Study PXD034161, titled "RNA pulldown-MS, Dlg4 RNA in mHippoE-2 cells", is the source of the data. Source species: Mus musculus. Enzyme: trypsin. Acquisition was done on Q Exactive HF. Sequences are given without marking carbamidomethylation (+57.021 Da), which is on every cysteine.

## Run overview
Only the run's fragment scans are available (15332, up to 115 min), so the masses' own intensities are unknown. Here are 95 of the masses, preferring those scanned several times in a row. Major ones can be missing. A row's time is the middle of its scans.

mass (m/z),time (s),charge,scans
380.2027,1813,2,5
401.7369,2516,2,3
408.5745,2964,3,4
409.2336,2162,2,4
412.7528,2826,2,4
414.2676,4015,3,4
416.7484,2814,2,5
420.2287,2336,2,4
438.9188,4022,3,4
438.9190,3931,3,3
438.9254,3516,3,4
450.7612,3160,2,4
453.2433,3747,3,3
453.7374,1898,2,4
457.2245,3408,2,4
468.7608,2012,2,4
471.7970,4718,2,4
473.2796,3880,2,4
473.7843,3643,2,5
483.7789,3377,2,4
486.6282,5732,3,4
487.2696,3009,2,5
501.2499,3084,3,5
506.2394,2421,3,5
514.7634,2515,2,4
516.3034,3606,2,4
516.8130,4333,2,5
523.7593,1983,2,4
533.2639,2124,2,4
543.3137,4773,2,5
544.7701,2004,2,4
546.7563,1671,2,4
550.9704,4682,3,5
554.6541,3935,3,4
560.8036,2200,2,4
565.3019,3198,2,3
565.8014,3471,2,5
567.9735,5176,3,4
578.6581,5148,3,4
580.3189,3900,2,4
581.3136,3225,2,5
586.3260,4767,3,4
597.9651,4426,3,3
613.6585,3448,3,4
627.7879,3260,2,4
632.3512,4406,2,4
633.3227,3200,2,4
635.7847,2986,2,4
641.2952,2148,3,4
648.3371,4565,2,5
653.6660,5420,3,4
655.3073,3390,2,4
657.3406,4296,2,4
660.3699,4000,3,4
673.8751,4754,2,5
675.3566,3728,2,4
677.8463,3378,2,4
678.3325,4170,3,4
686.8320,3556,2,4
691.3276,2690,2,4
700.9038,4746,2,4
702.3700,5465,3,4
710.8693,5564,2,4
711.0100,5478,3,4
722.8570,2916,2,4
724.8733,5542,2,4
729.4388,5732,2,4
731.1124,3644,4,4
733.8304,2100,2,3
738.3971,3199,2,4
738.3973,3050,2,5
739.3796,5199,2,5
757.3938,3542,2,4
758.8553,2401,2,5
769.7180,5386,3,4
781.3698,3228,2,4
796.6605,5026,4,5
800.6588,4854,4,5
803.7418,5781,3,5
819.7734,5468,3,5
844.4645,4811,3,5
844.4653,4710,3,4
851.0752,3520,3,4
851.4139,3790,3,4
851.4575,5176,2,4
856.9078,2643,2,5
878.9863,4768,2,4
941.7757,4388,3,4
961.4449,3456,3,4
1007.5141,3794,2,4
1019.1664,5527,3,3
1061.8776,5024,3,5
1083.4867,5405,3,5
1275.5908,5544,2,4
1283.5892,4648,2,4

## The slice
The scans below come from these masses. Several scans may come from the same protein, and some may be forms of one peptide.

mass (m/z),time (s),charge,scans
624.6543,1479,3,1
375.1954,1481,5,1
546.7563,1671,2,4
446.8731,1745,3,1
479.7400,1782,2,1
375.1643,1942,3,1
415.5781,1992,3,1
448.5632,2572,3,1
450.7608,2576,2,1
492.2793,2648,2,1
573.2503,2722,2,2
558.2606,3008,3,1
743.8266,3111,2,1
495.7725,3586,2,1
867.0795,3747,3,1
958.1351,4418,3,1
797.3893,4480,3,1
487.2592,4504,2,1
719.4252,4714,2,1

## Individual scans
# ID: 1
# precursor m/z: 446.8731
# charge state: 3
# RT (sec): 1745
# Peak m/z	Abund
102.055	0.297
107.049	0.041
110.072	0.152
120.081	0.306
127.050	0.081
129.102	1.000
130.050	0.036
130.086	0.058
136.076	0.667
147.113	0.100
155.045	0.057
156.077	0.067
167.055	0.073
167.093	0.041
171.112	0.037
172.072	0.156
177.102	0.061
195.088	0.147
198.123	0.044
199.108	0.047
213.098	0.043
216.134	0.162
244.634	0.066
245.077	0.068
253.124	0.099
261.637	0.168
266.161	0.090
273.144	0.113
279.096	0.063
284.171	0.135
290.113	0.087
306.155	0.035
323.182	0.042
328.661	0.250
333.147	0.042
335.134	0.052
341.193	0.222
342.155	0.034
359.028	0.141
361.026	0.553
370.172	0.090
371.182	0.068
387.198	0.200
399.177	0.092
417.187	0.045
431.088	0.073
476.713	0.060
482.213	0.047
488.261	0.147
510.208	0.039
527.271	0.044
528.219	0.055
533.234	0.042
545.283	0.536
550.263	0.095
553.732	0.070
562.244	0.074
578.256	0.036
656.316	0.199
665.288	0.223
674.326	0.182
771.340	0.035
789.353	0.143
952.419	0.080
Best candidate: SKGNYDEGFGHK (prob. 99%)
Protein: LIM domain and actin-binding protein 1 (Lima1, Q9ERG0) (or a close relative)
Explained peaks: 102.055 is Imm-E | 110.072 is Imm-H | 120.081 is Imm-F | 129.102 is y1-H2O | 130.086 is y1-NH3 | 136.076 is Imm-Y | 147.113 is y1 | 167.093 is int(GH-CO) | 172.072 is int(GN) | 195.088 is int(GH) | 198.123 is b2-H2O | 199.108 is b2-NH3 | 216.134 is b2 | 244.634 is y4^2 | 245.077 is int(DE) | 266.161 is y2-H2O | 273.144 is y5^2 | 279.096 is int(YD) | 284.171 is y2 | 323.182 is y3-H2O | 328.661 is y6-H2O^2 | 333.147 is b6^2 | 335.134 is int(GNY) | 341.193 is y3 | 342.155 is int(FGH) | 370.172 is b4-NH3 | 387.198 is b4 | 399.177 is int(GFGH) | 476.713 is y8^2 | 488.261 is y4 | 528.219 is b10^2 | 533.234 is b5-NH3 | 545.283 is y5 | 550.263 is b5 | 553.732 is y10-NH3^2 | 562.244 is y10^2 | 656.316 is y6-H2O | 665.288 is b6 | 674.326 is y6 | 771.340 is y7-H2O | 789.353 is y7 | 952.419 is y8

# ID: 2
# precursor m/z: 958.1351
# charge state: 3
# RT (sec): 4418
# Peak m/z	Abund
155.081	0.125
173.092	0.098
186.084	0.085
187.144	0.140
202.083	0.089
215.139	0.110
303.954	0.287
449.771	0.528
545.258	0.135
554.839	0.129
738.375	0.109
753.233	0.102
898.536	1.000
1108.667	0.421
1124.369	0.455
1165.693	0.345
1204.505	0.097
Best candidate: TLENSPISSCDTSDAEGPLPVNSAAVLK (prob. 60%)
Protein: Actin filament-associated protein 1 (Afap1, Q80YS6), if the peptide is right
Explained peaks: 155.081 is int(GP) | 187.144 is a2 | 202.083 is int(NS) | 215.139 is b2 | 449.771 is y9^2 | 545.258 is b5 | 554.839 is y11^2 | 898.536 is y9 | 1108.667 is y11 | 1165.693 is y12 | 1204.505 is b11

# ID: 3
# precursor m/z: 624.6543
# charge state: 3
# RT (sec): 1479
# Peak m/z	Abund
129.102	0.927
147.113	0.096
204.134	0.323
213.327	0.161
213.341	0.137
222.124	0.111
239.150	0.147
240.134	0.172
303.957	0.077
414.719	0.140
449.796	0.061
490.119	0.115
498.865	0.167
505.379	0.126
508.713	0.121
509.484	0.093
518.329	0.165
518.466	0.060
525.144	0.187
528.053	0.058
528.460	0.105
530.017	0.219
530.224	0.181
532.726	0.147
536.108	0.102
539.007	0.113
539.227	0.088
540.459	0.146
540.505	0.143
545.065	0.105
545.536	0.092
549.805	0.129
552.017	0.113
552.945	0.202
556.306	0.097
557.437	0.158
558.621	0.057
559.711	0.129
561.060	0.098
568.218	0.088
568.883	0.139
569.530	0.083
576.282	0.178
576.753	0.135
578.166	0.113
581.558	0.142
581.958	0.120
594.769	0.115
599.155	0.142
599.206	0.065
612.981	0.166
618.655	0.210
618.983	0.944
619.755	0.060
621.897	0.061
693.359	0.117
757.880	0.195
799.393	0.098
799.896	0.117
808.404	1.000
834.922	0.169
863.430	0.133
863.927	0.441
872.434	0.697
Best candidate: KQTENARPSGEKENVGK (prob. 90%)
Protein: LIM domain and actin-binding protein 1 (Lima1, Q9ERG0)
Explained peaks: 129.102 is y1-H2O | 147.113 is y1 | 204.134 is y2 | 239.150 is b2-H2O | 240.134 is b2-NH3 | 414.719 is b7^2 | 581.958 is y16^3 | 618.655 is prec-H2O^3 | 618.983 is prec-NH3^3 | 693.359 is y13^2 | 757.880 is y14^2 | 799.393 is y15-H2O^2 | 799.896 is y15-NH3^2 | 808.404 is y15^2 | 834.922 is b15^2 | 863.430 is b16^2 | 863.927 is y16-NH3^2 | 872.434 is y16^2

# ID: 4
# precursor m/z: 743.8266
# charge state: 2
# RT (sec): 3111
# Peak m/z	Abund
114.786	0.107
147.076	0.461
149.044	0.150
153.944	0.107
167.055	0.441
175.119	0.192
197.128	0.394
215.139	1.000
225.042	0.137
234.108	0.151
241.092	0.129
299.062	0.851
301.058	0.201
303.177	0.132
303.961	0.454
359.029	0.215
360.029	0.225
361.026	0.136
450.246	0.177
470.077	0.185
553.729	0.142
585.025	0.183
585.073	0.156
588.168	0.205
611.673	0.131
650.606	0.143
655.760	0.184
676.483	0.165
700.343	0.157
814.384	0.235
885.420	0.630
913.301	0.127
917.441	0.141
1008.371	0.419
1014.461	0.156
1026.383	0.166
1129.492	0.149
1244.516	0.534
Best candidate: EIDDEANSYFQR (prob. 99%)
Protein: CCR4-NOT transcription complex subunit 1 (Cnot1, Q6ZQ08)
Explained peaks: 175.119 is y1 | 215.139 is a2 | 303.177 is y2 | 450.246 is y3 | 700.343 is y5 | 814.384 is y6 | 885.420 is y7 | 1014.461 is y8 | 1129.492 is y9 | 1244.516 is y10

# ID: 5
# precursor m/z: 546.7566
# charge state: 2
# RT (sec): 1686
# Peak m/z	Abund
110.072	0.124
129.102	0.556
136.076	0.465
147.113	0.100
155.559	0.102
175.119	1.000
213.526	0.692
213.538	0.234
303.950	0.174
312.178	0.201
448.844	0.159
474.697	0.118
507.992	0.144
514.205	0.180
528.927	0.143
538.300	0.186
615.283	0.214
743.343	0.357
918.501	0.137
Best candidate: unknown

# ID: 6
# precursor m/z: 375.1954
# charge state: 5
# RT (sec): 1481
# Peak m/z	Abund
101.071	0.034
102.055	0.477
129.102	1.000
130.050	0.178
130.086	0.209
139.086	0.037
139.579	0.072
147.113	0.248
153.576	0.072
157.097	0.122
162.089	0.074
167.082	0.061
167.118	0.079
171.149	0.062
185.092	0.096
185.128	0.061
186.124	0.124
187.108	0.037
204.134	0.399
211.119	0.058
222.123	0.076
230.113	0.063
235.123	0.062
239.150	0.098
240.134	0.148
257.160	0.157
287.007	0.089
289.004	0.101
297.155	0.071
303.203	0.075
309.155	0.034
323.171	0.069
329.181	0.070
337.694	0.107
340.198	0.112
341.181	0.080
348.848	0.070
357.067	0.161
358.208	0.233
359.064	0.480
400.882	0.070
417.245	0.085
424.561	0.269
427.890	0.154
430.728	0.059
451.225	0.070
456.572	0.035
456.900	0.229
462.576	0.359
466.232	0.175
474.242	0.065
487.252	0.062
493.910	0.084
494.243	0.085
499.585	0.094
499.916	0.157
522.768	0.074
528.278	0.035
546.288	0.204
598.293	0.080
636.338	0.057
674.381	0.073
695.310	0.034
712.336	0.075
Best candidate: KQTENARPSGEKENVGK (prob. 90%)
Protein: LIM domain and actin-binding protein 1 (Lima1, Q9ERG0)
Explained peaks: 101.071 is Imm-Q | 102.055 is Imm-E | 129.102 is y1-H2O | 130.086 is y1-NH3 | 147.113 is y1 | 157.097 is int(VG) | 167.082 is int(PS-H2O) | 185.092 is int(PS) | 186.124 is y2-H2O | 187.108 is y2-NH3 | 204.134 is y2 | 230.113 is int(QT) | 235.123 is b4-H2O^2 | 239.150 is b2-H2O | 240.134 is b2-NH3 | 257.160 is b2 | 303.203 is y3 | 329.181 is y6-NH3^2 | 337.694 is y6^2 | 340.198 is b3-H2O | 341.181 is b3-NH3 | 348.848 is y10^3 | 358.208 is b3 | 400.882 is y11^3 | 417.245 is y4 | 424.561 is y12^3 | 430.728 is y8^2 | 462.576 is y13^3 | 474.242 is y9^2 | 487.252 is b4 | 522.768 is y10^2 | 528.278 is y5-H2O | 546.288 is y5 | 636.338 is y12^2 | 674.381 is y6

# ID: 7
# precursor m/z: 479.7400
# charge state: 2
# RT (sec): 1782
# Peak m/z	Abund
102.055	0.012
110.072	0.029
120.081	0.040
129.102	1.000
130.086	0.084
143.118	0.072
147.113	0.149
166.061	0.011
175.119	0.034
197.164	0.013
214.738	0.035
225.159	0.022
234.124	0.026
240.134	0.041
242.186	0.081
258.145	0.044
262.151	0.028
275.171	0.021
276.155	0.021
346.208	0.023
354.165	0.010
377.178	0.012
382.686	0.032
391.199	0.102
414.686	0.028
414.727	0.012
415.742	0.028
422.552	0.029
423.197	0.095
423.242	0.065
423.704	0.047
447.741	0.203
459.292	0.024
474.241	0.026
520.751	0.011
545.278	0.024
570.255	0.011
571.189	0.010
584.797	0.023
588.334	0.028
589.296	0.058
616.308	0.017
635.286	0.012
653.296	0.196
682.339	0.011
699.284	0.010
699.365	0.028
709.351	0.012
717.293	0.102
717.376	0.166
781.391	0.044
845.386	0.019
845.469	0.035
Best candidate: LKM[+15.9949]M[+15.9949]FEK (prob. 99%)
Protein: LIM domain and actin-binding protein 1 (Lima1, Q9ERG0)
Explained peaks: 102.055 is Imm-E | 120.081 is Imm-F | 129.102 is y1-H2O | 130.086 is y1-NH3 | 147.113 is y1 | 225.159 is b2-NH3 | 242.186 is b2 | 258.145 is y2-H2O | 276.155 is y2 | 391.199 is y6-CH4SO^2 | 414.686 is y6-NH3^2 | 423.197 is y6^2 | 447.741 is prec-CH4SO^2 | 570.255 is y4 | 571.189 is int(M[+15.9949]M[+15.9949]FE) | 653.296 is y5-CH4SO | 699.284 is y5-H2O | 717.293 is y5 | 781.391 is y6-CH4SO | 845.386 is y6

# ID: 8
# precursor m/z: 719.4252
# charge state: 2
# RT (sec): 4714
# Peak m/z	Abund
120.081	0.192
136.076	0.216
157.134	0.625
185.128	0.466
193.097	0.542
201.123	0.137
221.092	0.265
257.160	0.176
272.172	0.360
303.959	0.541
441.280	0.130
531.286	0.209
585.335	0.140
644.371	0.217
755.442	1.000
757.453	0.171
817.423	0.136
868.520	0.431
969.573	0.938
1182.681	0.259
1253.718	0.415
Best candidate: ALAGGVTLGLAIEPR (prob. 99%)
Protein: Actin filament-associated protein 1 (Afap1, Q80YS6)
Explained peaks: 157.134 is a2 | 185.128 is b2 | 201.123 is int(VT) | 272.172 is y2 | 585.335 is y5 | 755.442 is y7 | 868.520 is y8 | 969.573 is y9 | 1182.681 is y12 | 1253.718 is y13

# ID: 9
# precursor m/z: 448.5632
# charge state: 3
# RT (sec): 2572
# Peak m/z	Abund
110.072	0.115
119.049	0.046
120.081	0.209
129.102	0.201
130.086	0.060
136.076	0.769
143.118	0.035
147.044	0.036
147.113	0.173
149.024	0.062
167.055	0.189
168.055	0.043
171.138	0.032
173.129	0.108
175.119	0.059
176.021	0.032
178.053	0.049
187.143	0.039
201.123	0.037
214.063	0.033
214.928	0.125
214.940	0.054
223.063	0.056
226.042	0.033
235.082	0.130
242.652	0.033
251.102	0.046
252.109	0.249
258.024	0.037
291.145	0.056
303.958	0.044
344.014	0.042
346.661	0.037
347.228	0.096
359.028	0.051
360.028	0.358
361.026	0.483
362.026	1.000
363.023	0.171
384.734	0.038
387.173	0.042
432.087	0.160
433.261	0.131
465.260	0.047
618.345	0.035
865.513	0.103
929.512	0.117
Best candidate: unassigned

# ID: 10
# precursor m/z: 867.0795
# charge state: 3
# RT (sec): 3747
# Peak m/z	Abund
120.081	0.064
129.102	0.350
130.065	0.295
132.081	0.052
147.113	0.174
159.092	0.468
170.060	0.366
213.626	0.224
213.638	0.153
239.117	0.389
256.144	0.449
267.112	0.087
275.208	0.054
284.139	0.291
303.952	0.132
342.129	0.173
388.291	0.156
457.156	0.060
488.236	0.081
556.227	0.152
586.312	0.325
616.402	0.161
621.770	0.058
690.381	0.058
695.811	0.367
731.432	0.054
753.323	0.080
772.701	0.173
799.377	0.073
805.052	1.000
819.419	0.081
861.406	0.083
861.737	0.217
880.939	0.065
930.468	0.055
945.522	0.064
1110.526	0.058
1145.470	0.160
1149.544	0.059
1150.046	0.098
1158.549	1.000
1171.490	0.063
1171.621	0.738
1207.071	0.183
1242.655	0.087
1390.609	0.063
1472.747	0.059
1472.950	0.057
Best candidate: WPPEDDVCKTEAPEDVDLDLKK (prob. 99%)
Protein: LIM domain and actin-binding protein 1 (Lima1, Q9ERG0)
Explained peaks: 129.102 is y1-H2O | 147.113 is y1 | 159.092 is Imm-W | 256.144 is a2 | 275.208 is y2 | 284.139 is b2 | 342.129 is int(PED) | 388.291 is y3 | 457.156 is int(PEDD) | 556.227 is int(PEDDV) | 586.312 is y10^2 | 616.402 is y5 | 731.432 is y6 | 772.701 is y20^3 | 805.052 is y21^3 | 861.406 is prec-NH3^3 | 861.737 is prec-NH3^3 13C | 880.939 is y15^2 | 930.468 is y16^2 | 945.522 is y8 | 1149.544 is y20-H2O^2 | 1150.046 is y20-NH3^2 | 1158.549 is y20^2 | 1171.621 is y10 | 1207.071 is y21^2 | 1242.655 is y11 | 1472.747 is y13

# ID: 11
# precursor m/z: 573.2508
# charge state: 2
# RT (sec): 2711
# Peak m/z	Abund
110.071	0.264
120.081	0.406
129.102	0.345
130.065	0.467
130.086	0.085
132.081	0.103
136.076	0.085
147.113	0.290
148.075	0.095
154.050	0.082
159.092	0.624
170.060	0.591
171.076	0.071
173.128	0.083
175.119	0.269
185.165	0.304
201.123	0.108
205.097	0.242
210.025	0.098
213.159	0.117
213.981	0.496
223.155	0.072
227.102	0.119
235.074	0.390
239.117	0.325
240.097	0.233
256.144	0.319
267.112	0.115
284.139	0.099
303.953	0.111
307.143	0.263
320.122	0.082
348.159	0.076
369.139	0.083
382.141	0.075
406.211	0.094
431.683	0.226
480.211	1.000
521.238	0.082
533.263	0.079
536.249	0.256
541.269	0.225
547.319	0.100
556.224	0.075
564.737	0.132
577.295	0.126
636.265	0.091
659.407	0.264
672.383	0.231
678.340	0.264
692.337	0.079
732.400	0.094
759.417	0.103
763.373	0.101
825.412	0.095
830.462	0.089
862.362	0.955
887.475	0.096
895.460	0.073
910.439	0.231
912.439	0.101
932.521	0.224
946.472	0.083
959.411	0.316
Relative to scan 10, the neutral mass is about 1453.73 Da lighter. Shared peaks include that scan's b2 and y1. Shifted by that mass, divided by the ion's charge: scan 10's y20^2 to 431.683 (y7^2 here), y21^2 to 480.211 (y8^2 here).
Best candidate: WPPEDDVCK (prob. 99%)
Protein: LIM domain and actin-binding protein 1 (Lima1, Q9ERG0)
Explained peaks: 129.102 is y1-H2O | 130.086 is y1-NH3 | 147.113 is y1 | 159.092 is Imm-W | 256.144 is a2 | 284.139 is b2 | 307.143 is y2 | 406.211 is y3 | 431.683 is y7^2 | 480.211 is y8^2 | 521.238 is y4 | 556.224 is int(PEDDV) | 564.737 is prec-NH3^2 | 636.265 is y5 | 862.362 is y7 | 959.411 is y8

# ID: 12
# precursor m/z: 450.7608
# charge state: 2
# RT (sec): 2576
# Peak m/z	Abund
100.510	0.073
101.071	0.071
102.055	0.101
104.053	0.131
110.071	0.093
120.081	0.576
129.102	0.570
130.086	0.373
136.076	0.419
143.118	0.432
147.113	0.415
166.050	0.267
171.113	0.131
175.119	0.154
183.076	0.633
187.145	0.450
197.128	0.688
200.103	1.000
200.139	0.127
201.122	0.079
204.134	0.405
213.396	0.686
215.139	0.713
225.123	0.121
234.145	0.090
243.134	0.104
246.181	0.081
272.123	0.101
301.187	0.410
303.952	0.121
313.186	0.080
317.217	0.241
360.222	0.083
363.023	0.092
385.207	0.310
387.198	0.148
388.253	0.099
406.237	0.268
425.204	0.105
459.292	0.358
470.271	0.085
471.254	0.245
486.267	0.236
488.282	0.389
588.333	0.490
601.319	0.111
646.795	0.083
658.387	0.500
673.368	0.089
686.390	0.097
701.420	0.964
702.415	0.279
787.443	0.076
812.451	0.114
Best candidate: AQLEAALGK (prob. 99%)
Protein: Vacuolar ATPase assembly protein VMA12 (Vma12, Q5SYH2)
Explained peaks: 101.071 is Imm-Q | 102.055 is Imm-E | 129.102 is y1-H2O | 130.086 is y1-NH3 | 147.113 is y1 | 183.076 is b2-NH3 | 200.103 is b2 | 204.134 is y2 | 272.123 is int(EAA) | 313.186 is b3 | 317.217 is y3 | 385.207 is int(LEAA) | 388.253 is y4 | 406.237 is y8-H2O^2 | 425.204 is b4-NH3 | 459.292 is y5 | 588.333 is y6 | 701.420 is y7 | 812.451 is y8-NH3

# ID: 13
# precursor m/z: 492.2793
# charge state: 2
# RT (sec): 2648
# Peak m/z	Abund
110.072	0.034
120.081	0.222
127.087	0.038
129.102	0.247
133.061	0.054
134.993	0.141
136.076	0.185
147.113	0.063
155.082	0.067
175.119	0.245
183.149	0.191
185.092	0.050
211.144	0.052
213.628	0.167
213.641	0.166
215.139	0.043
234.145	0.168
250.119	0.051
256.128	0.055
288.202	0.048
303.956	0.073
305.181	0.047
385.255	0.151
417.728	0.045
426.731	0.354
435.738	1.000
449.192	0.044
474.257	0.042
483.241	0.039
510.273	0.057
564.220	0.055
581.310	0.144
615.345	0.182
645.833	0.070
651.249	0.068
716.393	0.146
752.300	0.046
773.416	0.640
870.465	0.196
Best candidate: LPGTTEPLR (prob. 99%)
Protein: Protein KTI12 homolog (Kti12, Q9D1R2)
Explained peaks: 127.087 is int(PG-CO) | 155.082 is int(PG) | 175.119 is y1 | 183.149 is a2 | 211.144 is b2 | 256.128 is int(PGT) | 288.202 is y2 | 385.255 is y3 | 426.731 is y8-H2O^2 | 435.738 is y8^2 | 615.345 is y5 | 716.393 is y6 | 773.416 is y7 | 870.465 is y8

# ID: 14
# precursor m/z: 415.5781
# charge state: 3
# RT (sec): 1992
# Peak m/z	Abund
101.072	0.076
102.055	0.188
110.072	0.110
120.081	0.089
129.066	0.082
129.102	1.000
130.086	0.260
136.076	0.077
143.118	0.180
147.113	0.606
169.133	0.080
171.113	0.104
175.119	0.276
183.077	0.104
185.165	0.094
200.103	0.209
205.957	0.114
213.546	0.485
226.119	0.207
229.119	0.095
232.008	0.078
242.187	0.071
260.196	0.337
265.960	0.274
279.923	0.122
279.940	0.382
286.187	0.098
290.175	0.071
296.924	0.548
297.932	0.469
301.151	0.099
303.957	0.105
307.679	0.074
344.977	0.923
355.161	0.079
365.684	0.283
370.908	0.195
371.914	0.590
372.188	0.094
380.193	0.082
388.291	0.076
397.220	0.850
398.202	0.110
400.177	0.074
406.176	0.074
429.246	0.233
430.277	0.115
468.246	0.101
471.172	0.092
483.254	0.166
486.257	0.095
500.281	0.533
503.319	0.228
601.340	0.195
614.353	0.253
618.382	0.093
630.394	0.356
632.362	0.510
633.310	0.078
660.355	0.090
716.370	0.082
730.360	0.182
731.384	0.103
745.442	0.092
Best candidate: KTQAALEDKLK (prob. 99%)
Protein: Actin filament-associated protein 1 (Afap1, Q80YS6)
Explained peaks: 101.072 is Imm-Q | 102.055 is Imm-E | 129.102 is y1-H2O | 130.086 is y1-NH3 | 147.113 is y1 | 242.187 is y2-H2O | 260.196 is y2 | 301.151 is int(TQA) | 307.679 is y5-H2O^2 | 372.188 is int(TQAA) | 388.291 is y3 | 429.246 is b4 | 483.254 is b5-NH3 | 486.257 is int(LEDK) | 500.281 is b5 | 503.319 is y4 | 614.353 is y5-H2O | 632.362 is y5 | 745.442 is y6

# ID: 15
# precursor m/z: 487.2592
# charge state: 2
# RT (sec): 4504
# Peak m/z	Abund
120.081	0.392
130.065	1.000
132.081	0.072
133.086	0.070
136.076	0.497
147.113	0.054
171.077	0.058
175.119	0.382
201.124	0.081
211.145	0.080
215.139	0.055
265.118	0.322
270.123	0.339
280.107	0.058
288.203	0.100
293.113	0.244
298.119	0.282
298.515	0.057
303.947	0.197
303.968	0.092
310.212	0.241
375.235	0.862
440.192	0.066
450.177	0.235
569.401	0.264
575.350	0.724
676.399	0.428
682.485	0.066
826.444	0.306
Best candidate: [-17.0265]-QWTSLSLR (prob. 99%)
Protein: LIM domain and actin-binding protein 1 (Lima1, Q9ERG0)
Explained peaks: 175.119 is y1 | 201.124 is int(SL) | 270.123 is a2 | 280.107 is b2-H2O | 288.203 is y2 | 298.119 is b2 | 375.235 is y3 | 575.350 is y5 | 676.399 is y6

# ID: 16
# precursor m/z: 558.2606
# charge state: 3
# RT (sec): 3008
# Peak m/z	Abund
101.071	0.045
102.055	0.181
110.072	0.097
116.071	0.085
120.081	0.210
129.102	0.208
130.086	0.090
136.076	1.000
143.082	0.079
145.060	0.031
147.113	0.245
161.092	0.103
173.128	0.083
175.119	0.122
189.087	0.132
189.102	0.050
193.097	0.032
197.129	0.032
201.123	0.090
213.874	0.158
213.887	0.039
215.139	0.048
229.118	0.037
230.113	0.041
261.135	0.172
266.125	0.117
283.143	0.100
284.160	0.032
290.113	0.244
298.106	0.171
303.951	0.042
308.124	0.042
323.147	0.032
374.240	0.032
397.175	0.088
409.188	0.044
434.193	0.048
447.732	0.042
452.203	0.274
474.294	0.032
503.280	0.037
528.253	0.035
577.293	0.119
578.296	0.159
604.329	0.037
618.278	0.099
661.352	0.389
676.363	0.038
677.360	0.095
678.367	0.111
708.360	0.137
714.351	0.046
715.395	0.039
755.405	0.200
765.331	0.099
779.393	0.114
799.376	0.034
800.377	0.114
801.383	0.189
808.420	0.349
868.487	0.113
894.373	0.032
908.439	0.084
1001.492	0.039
Best candidate: HQWPSEEASM[+15.9949]DLVK (prob. 99%)
Protein: Actin filament-associated protein 1 (Afap1, Q80YS6)
Explained peaks: 101.071 is Imm-Q | 102.055 is Imm-E | 110.072 is Imm-H | 129.102 is y1-H2O | 130.086 is y1-NH3 | 147.113 is y1 | 266.125 is b2 | 434.193 is b3-H2O | 452.203 is b3 | 474.294 is y4 | 618.278 is b5-H2O | 708.360 is y6 | 715.395 is y7-CH4SO | 765.331 is b6 | 779.393 is y7 | 894.373 is b7 | 908.439 is y8

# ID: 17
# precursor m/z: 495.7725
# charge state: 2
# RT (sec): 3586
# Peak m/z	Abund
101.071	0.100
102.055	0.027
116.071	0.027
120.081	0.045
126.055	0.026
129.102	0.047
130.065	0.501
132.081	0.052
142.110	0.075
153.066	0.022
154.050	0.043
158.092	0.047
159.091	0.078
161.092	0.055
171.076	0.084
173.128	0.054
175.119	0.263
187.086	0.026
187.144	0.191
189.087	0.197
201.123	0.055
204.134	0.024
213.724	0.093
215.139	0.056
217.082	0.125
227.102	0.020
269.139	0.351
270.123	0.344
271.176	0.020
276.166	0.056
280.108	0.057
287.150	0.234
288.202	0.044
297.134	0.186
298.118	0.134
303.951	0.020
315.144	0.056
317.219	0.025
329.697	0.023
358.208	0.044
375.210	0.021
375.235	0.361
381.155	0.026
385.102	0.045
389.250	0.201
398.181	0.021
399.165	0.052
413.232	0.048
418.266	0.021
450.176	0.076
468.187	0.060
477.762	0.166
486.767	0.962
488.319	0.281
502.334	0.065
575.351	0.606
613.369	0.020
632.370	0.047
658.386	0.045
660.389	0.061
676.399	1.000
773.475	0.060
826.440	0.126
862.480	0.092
Compared with scan 15, the neutral mass is about 17.03 Da heavier. The peaks in common include scan 15's y1, y2, y3, y5 and y6. Moved by the same mass: that scan's b2 to 315.144.
Best candidate: QWTSLSLR (prob. 99%)
Protein: LIM domain and actin-binding protein 1 (Lima1, Q9ERG0)
Explained peaks: 101.071 is a1 | 158.092 is y1-NH3 | 159.091 is Imm-W | 161.092 is int(TS-CO) | 171.076 is int(TS-H2O) | 173.128 is int(SL-CO) | 175.119 is y1 | 189.087 is int(TS) | 201.123 is int(SL) | 271.176 is y2-NH3 | 287.150 is a2 | 288.202 is y2 | 297.134 is b2-H2O | 298.118 is b2-NH3 | 315.144 is b2 | 329.697 is y6-H2O^2 | 358.208 is y3-NH3 | 375.235 is y3 | 398.181 is b3-H2O | 399.165 is b3-NH3 | 486.767 is prec-H2O^2 | 488.319 is y4 | 575.351 is y5 | 658.386 is y6-H2O | 676.399 is y6 | 862.480 is y7

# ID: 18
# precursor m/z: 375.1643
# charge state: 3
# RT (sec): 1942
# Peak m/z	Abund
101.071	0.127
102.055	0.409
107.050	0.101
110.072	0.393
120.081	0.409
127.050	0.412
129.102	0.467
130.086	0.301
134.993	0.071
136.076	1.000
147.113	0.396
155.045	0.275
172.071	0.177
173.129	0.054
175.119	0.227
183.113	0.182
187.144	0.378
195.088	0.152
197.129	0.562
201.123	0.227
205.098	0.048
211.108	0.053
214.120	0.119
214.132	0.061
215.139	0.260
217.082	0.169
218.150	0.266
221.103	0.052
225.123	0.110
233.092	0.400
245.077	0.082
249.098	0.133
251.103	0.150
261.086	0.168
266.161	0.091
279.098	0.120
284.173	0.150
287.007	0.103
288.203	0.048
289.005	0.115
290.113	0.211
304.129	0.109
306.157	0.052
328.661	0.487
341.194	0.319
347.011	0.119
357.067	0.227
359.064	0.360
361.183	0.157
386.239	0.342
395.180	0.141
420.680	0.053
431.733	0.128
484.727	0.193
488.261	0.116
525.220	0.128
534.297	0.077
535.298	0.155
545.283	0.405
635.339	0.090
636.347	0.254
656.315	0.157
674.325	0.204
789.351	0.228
Against scan 1, this peptide measures about 215.13 Da lighter. Shared peaks include scan 1's y1, y2, y3, y4, y5, y6 and y7. Shifted by that mass: scan 1's b4 to 172.071 (b2 here).
Best candidate: GNYDEGFGHK (prob. 99%)
Protein: LIM domain and actin-binding protein 1 (Lima1, Q9ERG0) (or a close relative)
Explained peaks: 102.055 is Imm-E | 110.072 is Imm-H | 120.081 is Imm-F | 129.102 is y1-H2O | 130.086 is y1-NH3 | 136.076 is Imm-Y | 147.113 is y1 | 155.045 is b2-NH3 | 172.071 is b2 | 266.161 is y2-H2O | 284.173 is y2 | 328.661 is y6-H2O^2 | 341.194 is y3 | 395.180 is y7^2 | 488.261 is y4 | 525.220 is y9-NH3^2 | 545.283 is y5 | 656.315 is y6-H2O | 674.325 is y6 | 789.351 is y7

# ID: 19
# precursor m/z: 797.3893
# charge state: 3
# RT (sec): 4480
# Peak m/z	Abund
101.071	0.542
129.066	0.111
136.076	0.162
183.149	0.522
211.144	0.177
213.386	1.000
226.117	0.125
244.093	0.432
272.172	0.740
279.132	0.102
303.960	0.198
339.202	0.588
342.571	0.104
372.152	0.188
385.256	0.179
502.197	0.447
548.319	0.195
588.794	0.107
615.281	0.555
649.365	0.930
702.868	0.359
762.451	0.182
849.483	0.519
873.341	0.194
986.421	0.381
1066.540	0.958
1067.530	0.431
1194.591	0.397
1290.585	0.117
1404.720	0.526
Best candidate: DQQPQM[+15.9949]ELPLQGCSITYIPR (prob. 99%)
Protein: Actin filament-associated protein 1 (Afap1, Q80YS6)
Explained peaks: 101.071 is Imm-Q | 136.076 is Imm-Y | 183.149 is int(LP-CO) | 211.144 is int(LP) | 226.117 is int(QP) | 244.093 is b2 | 272.172 is y2 | 339.202 is int(PLQ) | 372.152 is b3 | 385.256 is y3 | 502.197 is int(PQM[+15.9949]E) | 548.319 is y4 | 588.794 is y10-H2O^2 | 615.281 is int(PQM[+15.9949]EL) | 649.365 is y5 | 702.868 is y12^2 | 762.451 is y6 | 849.483 is y7 | 873.341 is b7 | 986.421 is b8 | 1066.540 is y9 | 1194.591 is y10 | 1404.720 is y12

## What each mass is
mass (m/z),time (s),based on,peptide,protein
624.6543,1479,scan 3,KQTENARPSGEKENVGK,Lima1
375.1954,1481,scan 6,KQTENARPSGEKENVGK,Lima1
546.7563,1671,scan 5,unknown,-
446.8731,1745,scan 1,SKGNYDEGFGHK,Lima1 (or a close relative)
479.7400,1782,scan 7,LKM[+15.9949]M[+15.9949]FEK,Lima1
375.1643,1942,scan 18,GNYDEGFGHK,Lima1 (or a close relative)
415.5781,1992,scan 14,KTQAALEDKLK,Afap1
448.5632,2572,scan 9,unknown,-
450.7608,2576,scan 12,AQLEAALGK,Vma12
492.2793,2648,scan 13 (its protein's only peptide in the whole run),LPGTTEPLR,Kti12 (rests on one peptide)
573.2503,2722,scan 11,WPPEDDVCK,Lima1
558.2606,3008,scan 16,HQWPSEEASM[+15.9949]DLVK,Afap1
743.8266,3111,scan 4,EIDDEANSYFQR,Cnot1
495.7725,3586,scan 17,QWTSLSLR,Lima1
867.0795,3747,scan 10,WPPEDDVCKTEAPEDVDLDLKK,Lima1
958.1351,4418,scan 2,TLENSPISSCDTSDAEGPLPVNSAAVLK (uncertain),"Afap1, if the peptide is right"
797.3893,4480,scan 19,DQQPQM[+15.9949]ELPLQGCSITYIPR,Afap1
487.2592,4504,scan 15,[-17.0265]-QWTSLSLR,Lima1
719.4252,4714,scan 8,ALAGGVTLGLAIEPR,Afap1

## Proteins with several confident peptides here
- Scans 1, 3, 6, 7, 10, 11, 15, 17 and 18: 7 peptides of LIM domain and actin-binding protein 1 (Lima1, Q9ERG0). These scans cover residues 10-17, 197-203, 446-457, 554-575 and 633-649 of its 753 residues. 2 of the peptides could also come from a close relative.
- Scans 8, 14, 16 and 19: 4 peptides of Actin filament-associated protein 1 (Afap1, Q80YS6). These scans cover residues 138-151, 188-207, 607-617 and 647-661 of its 731 residues. Scan 2 may belong here too.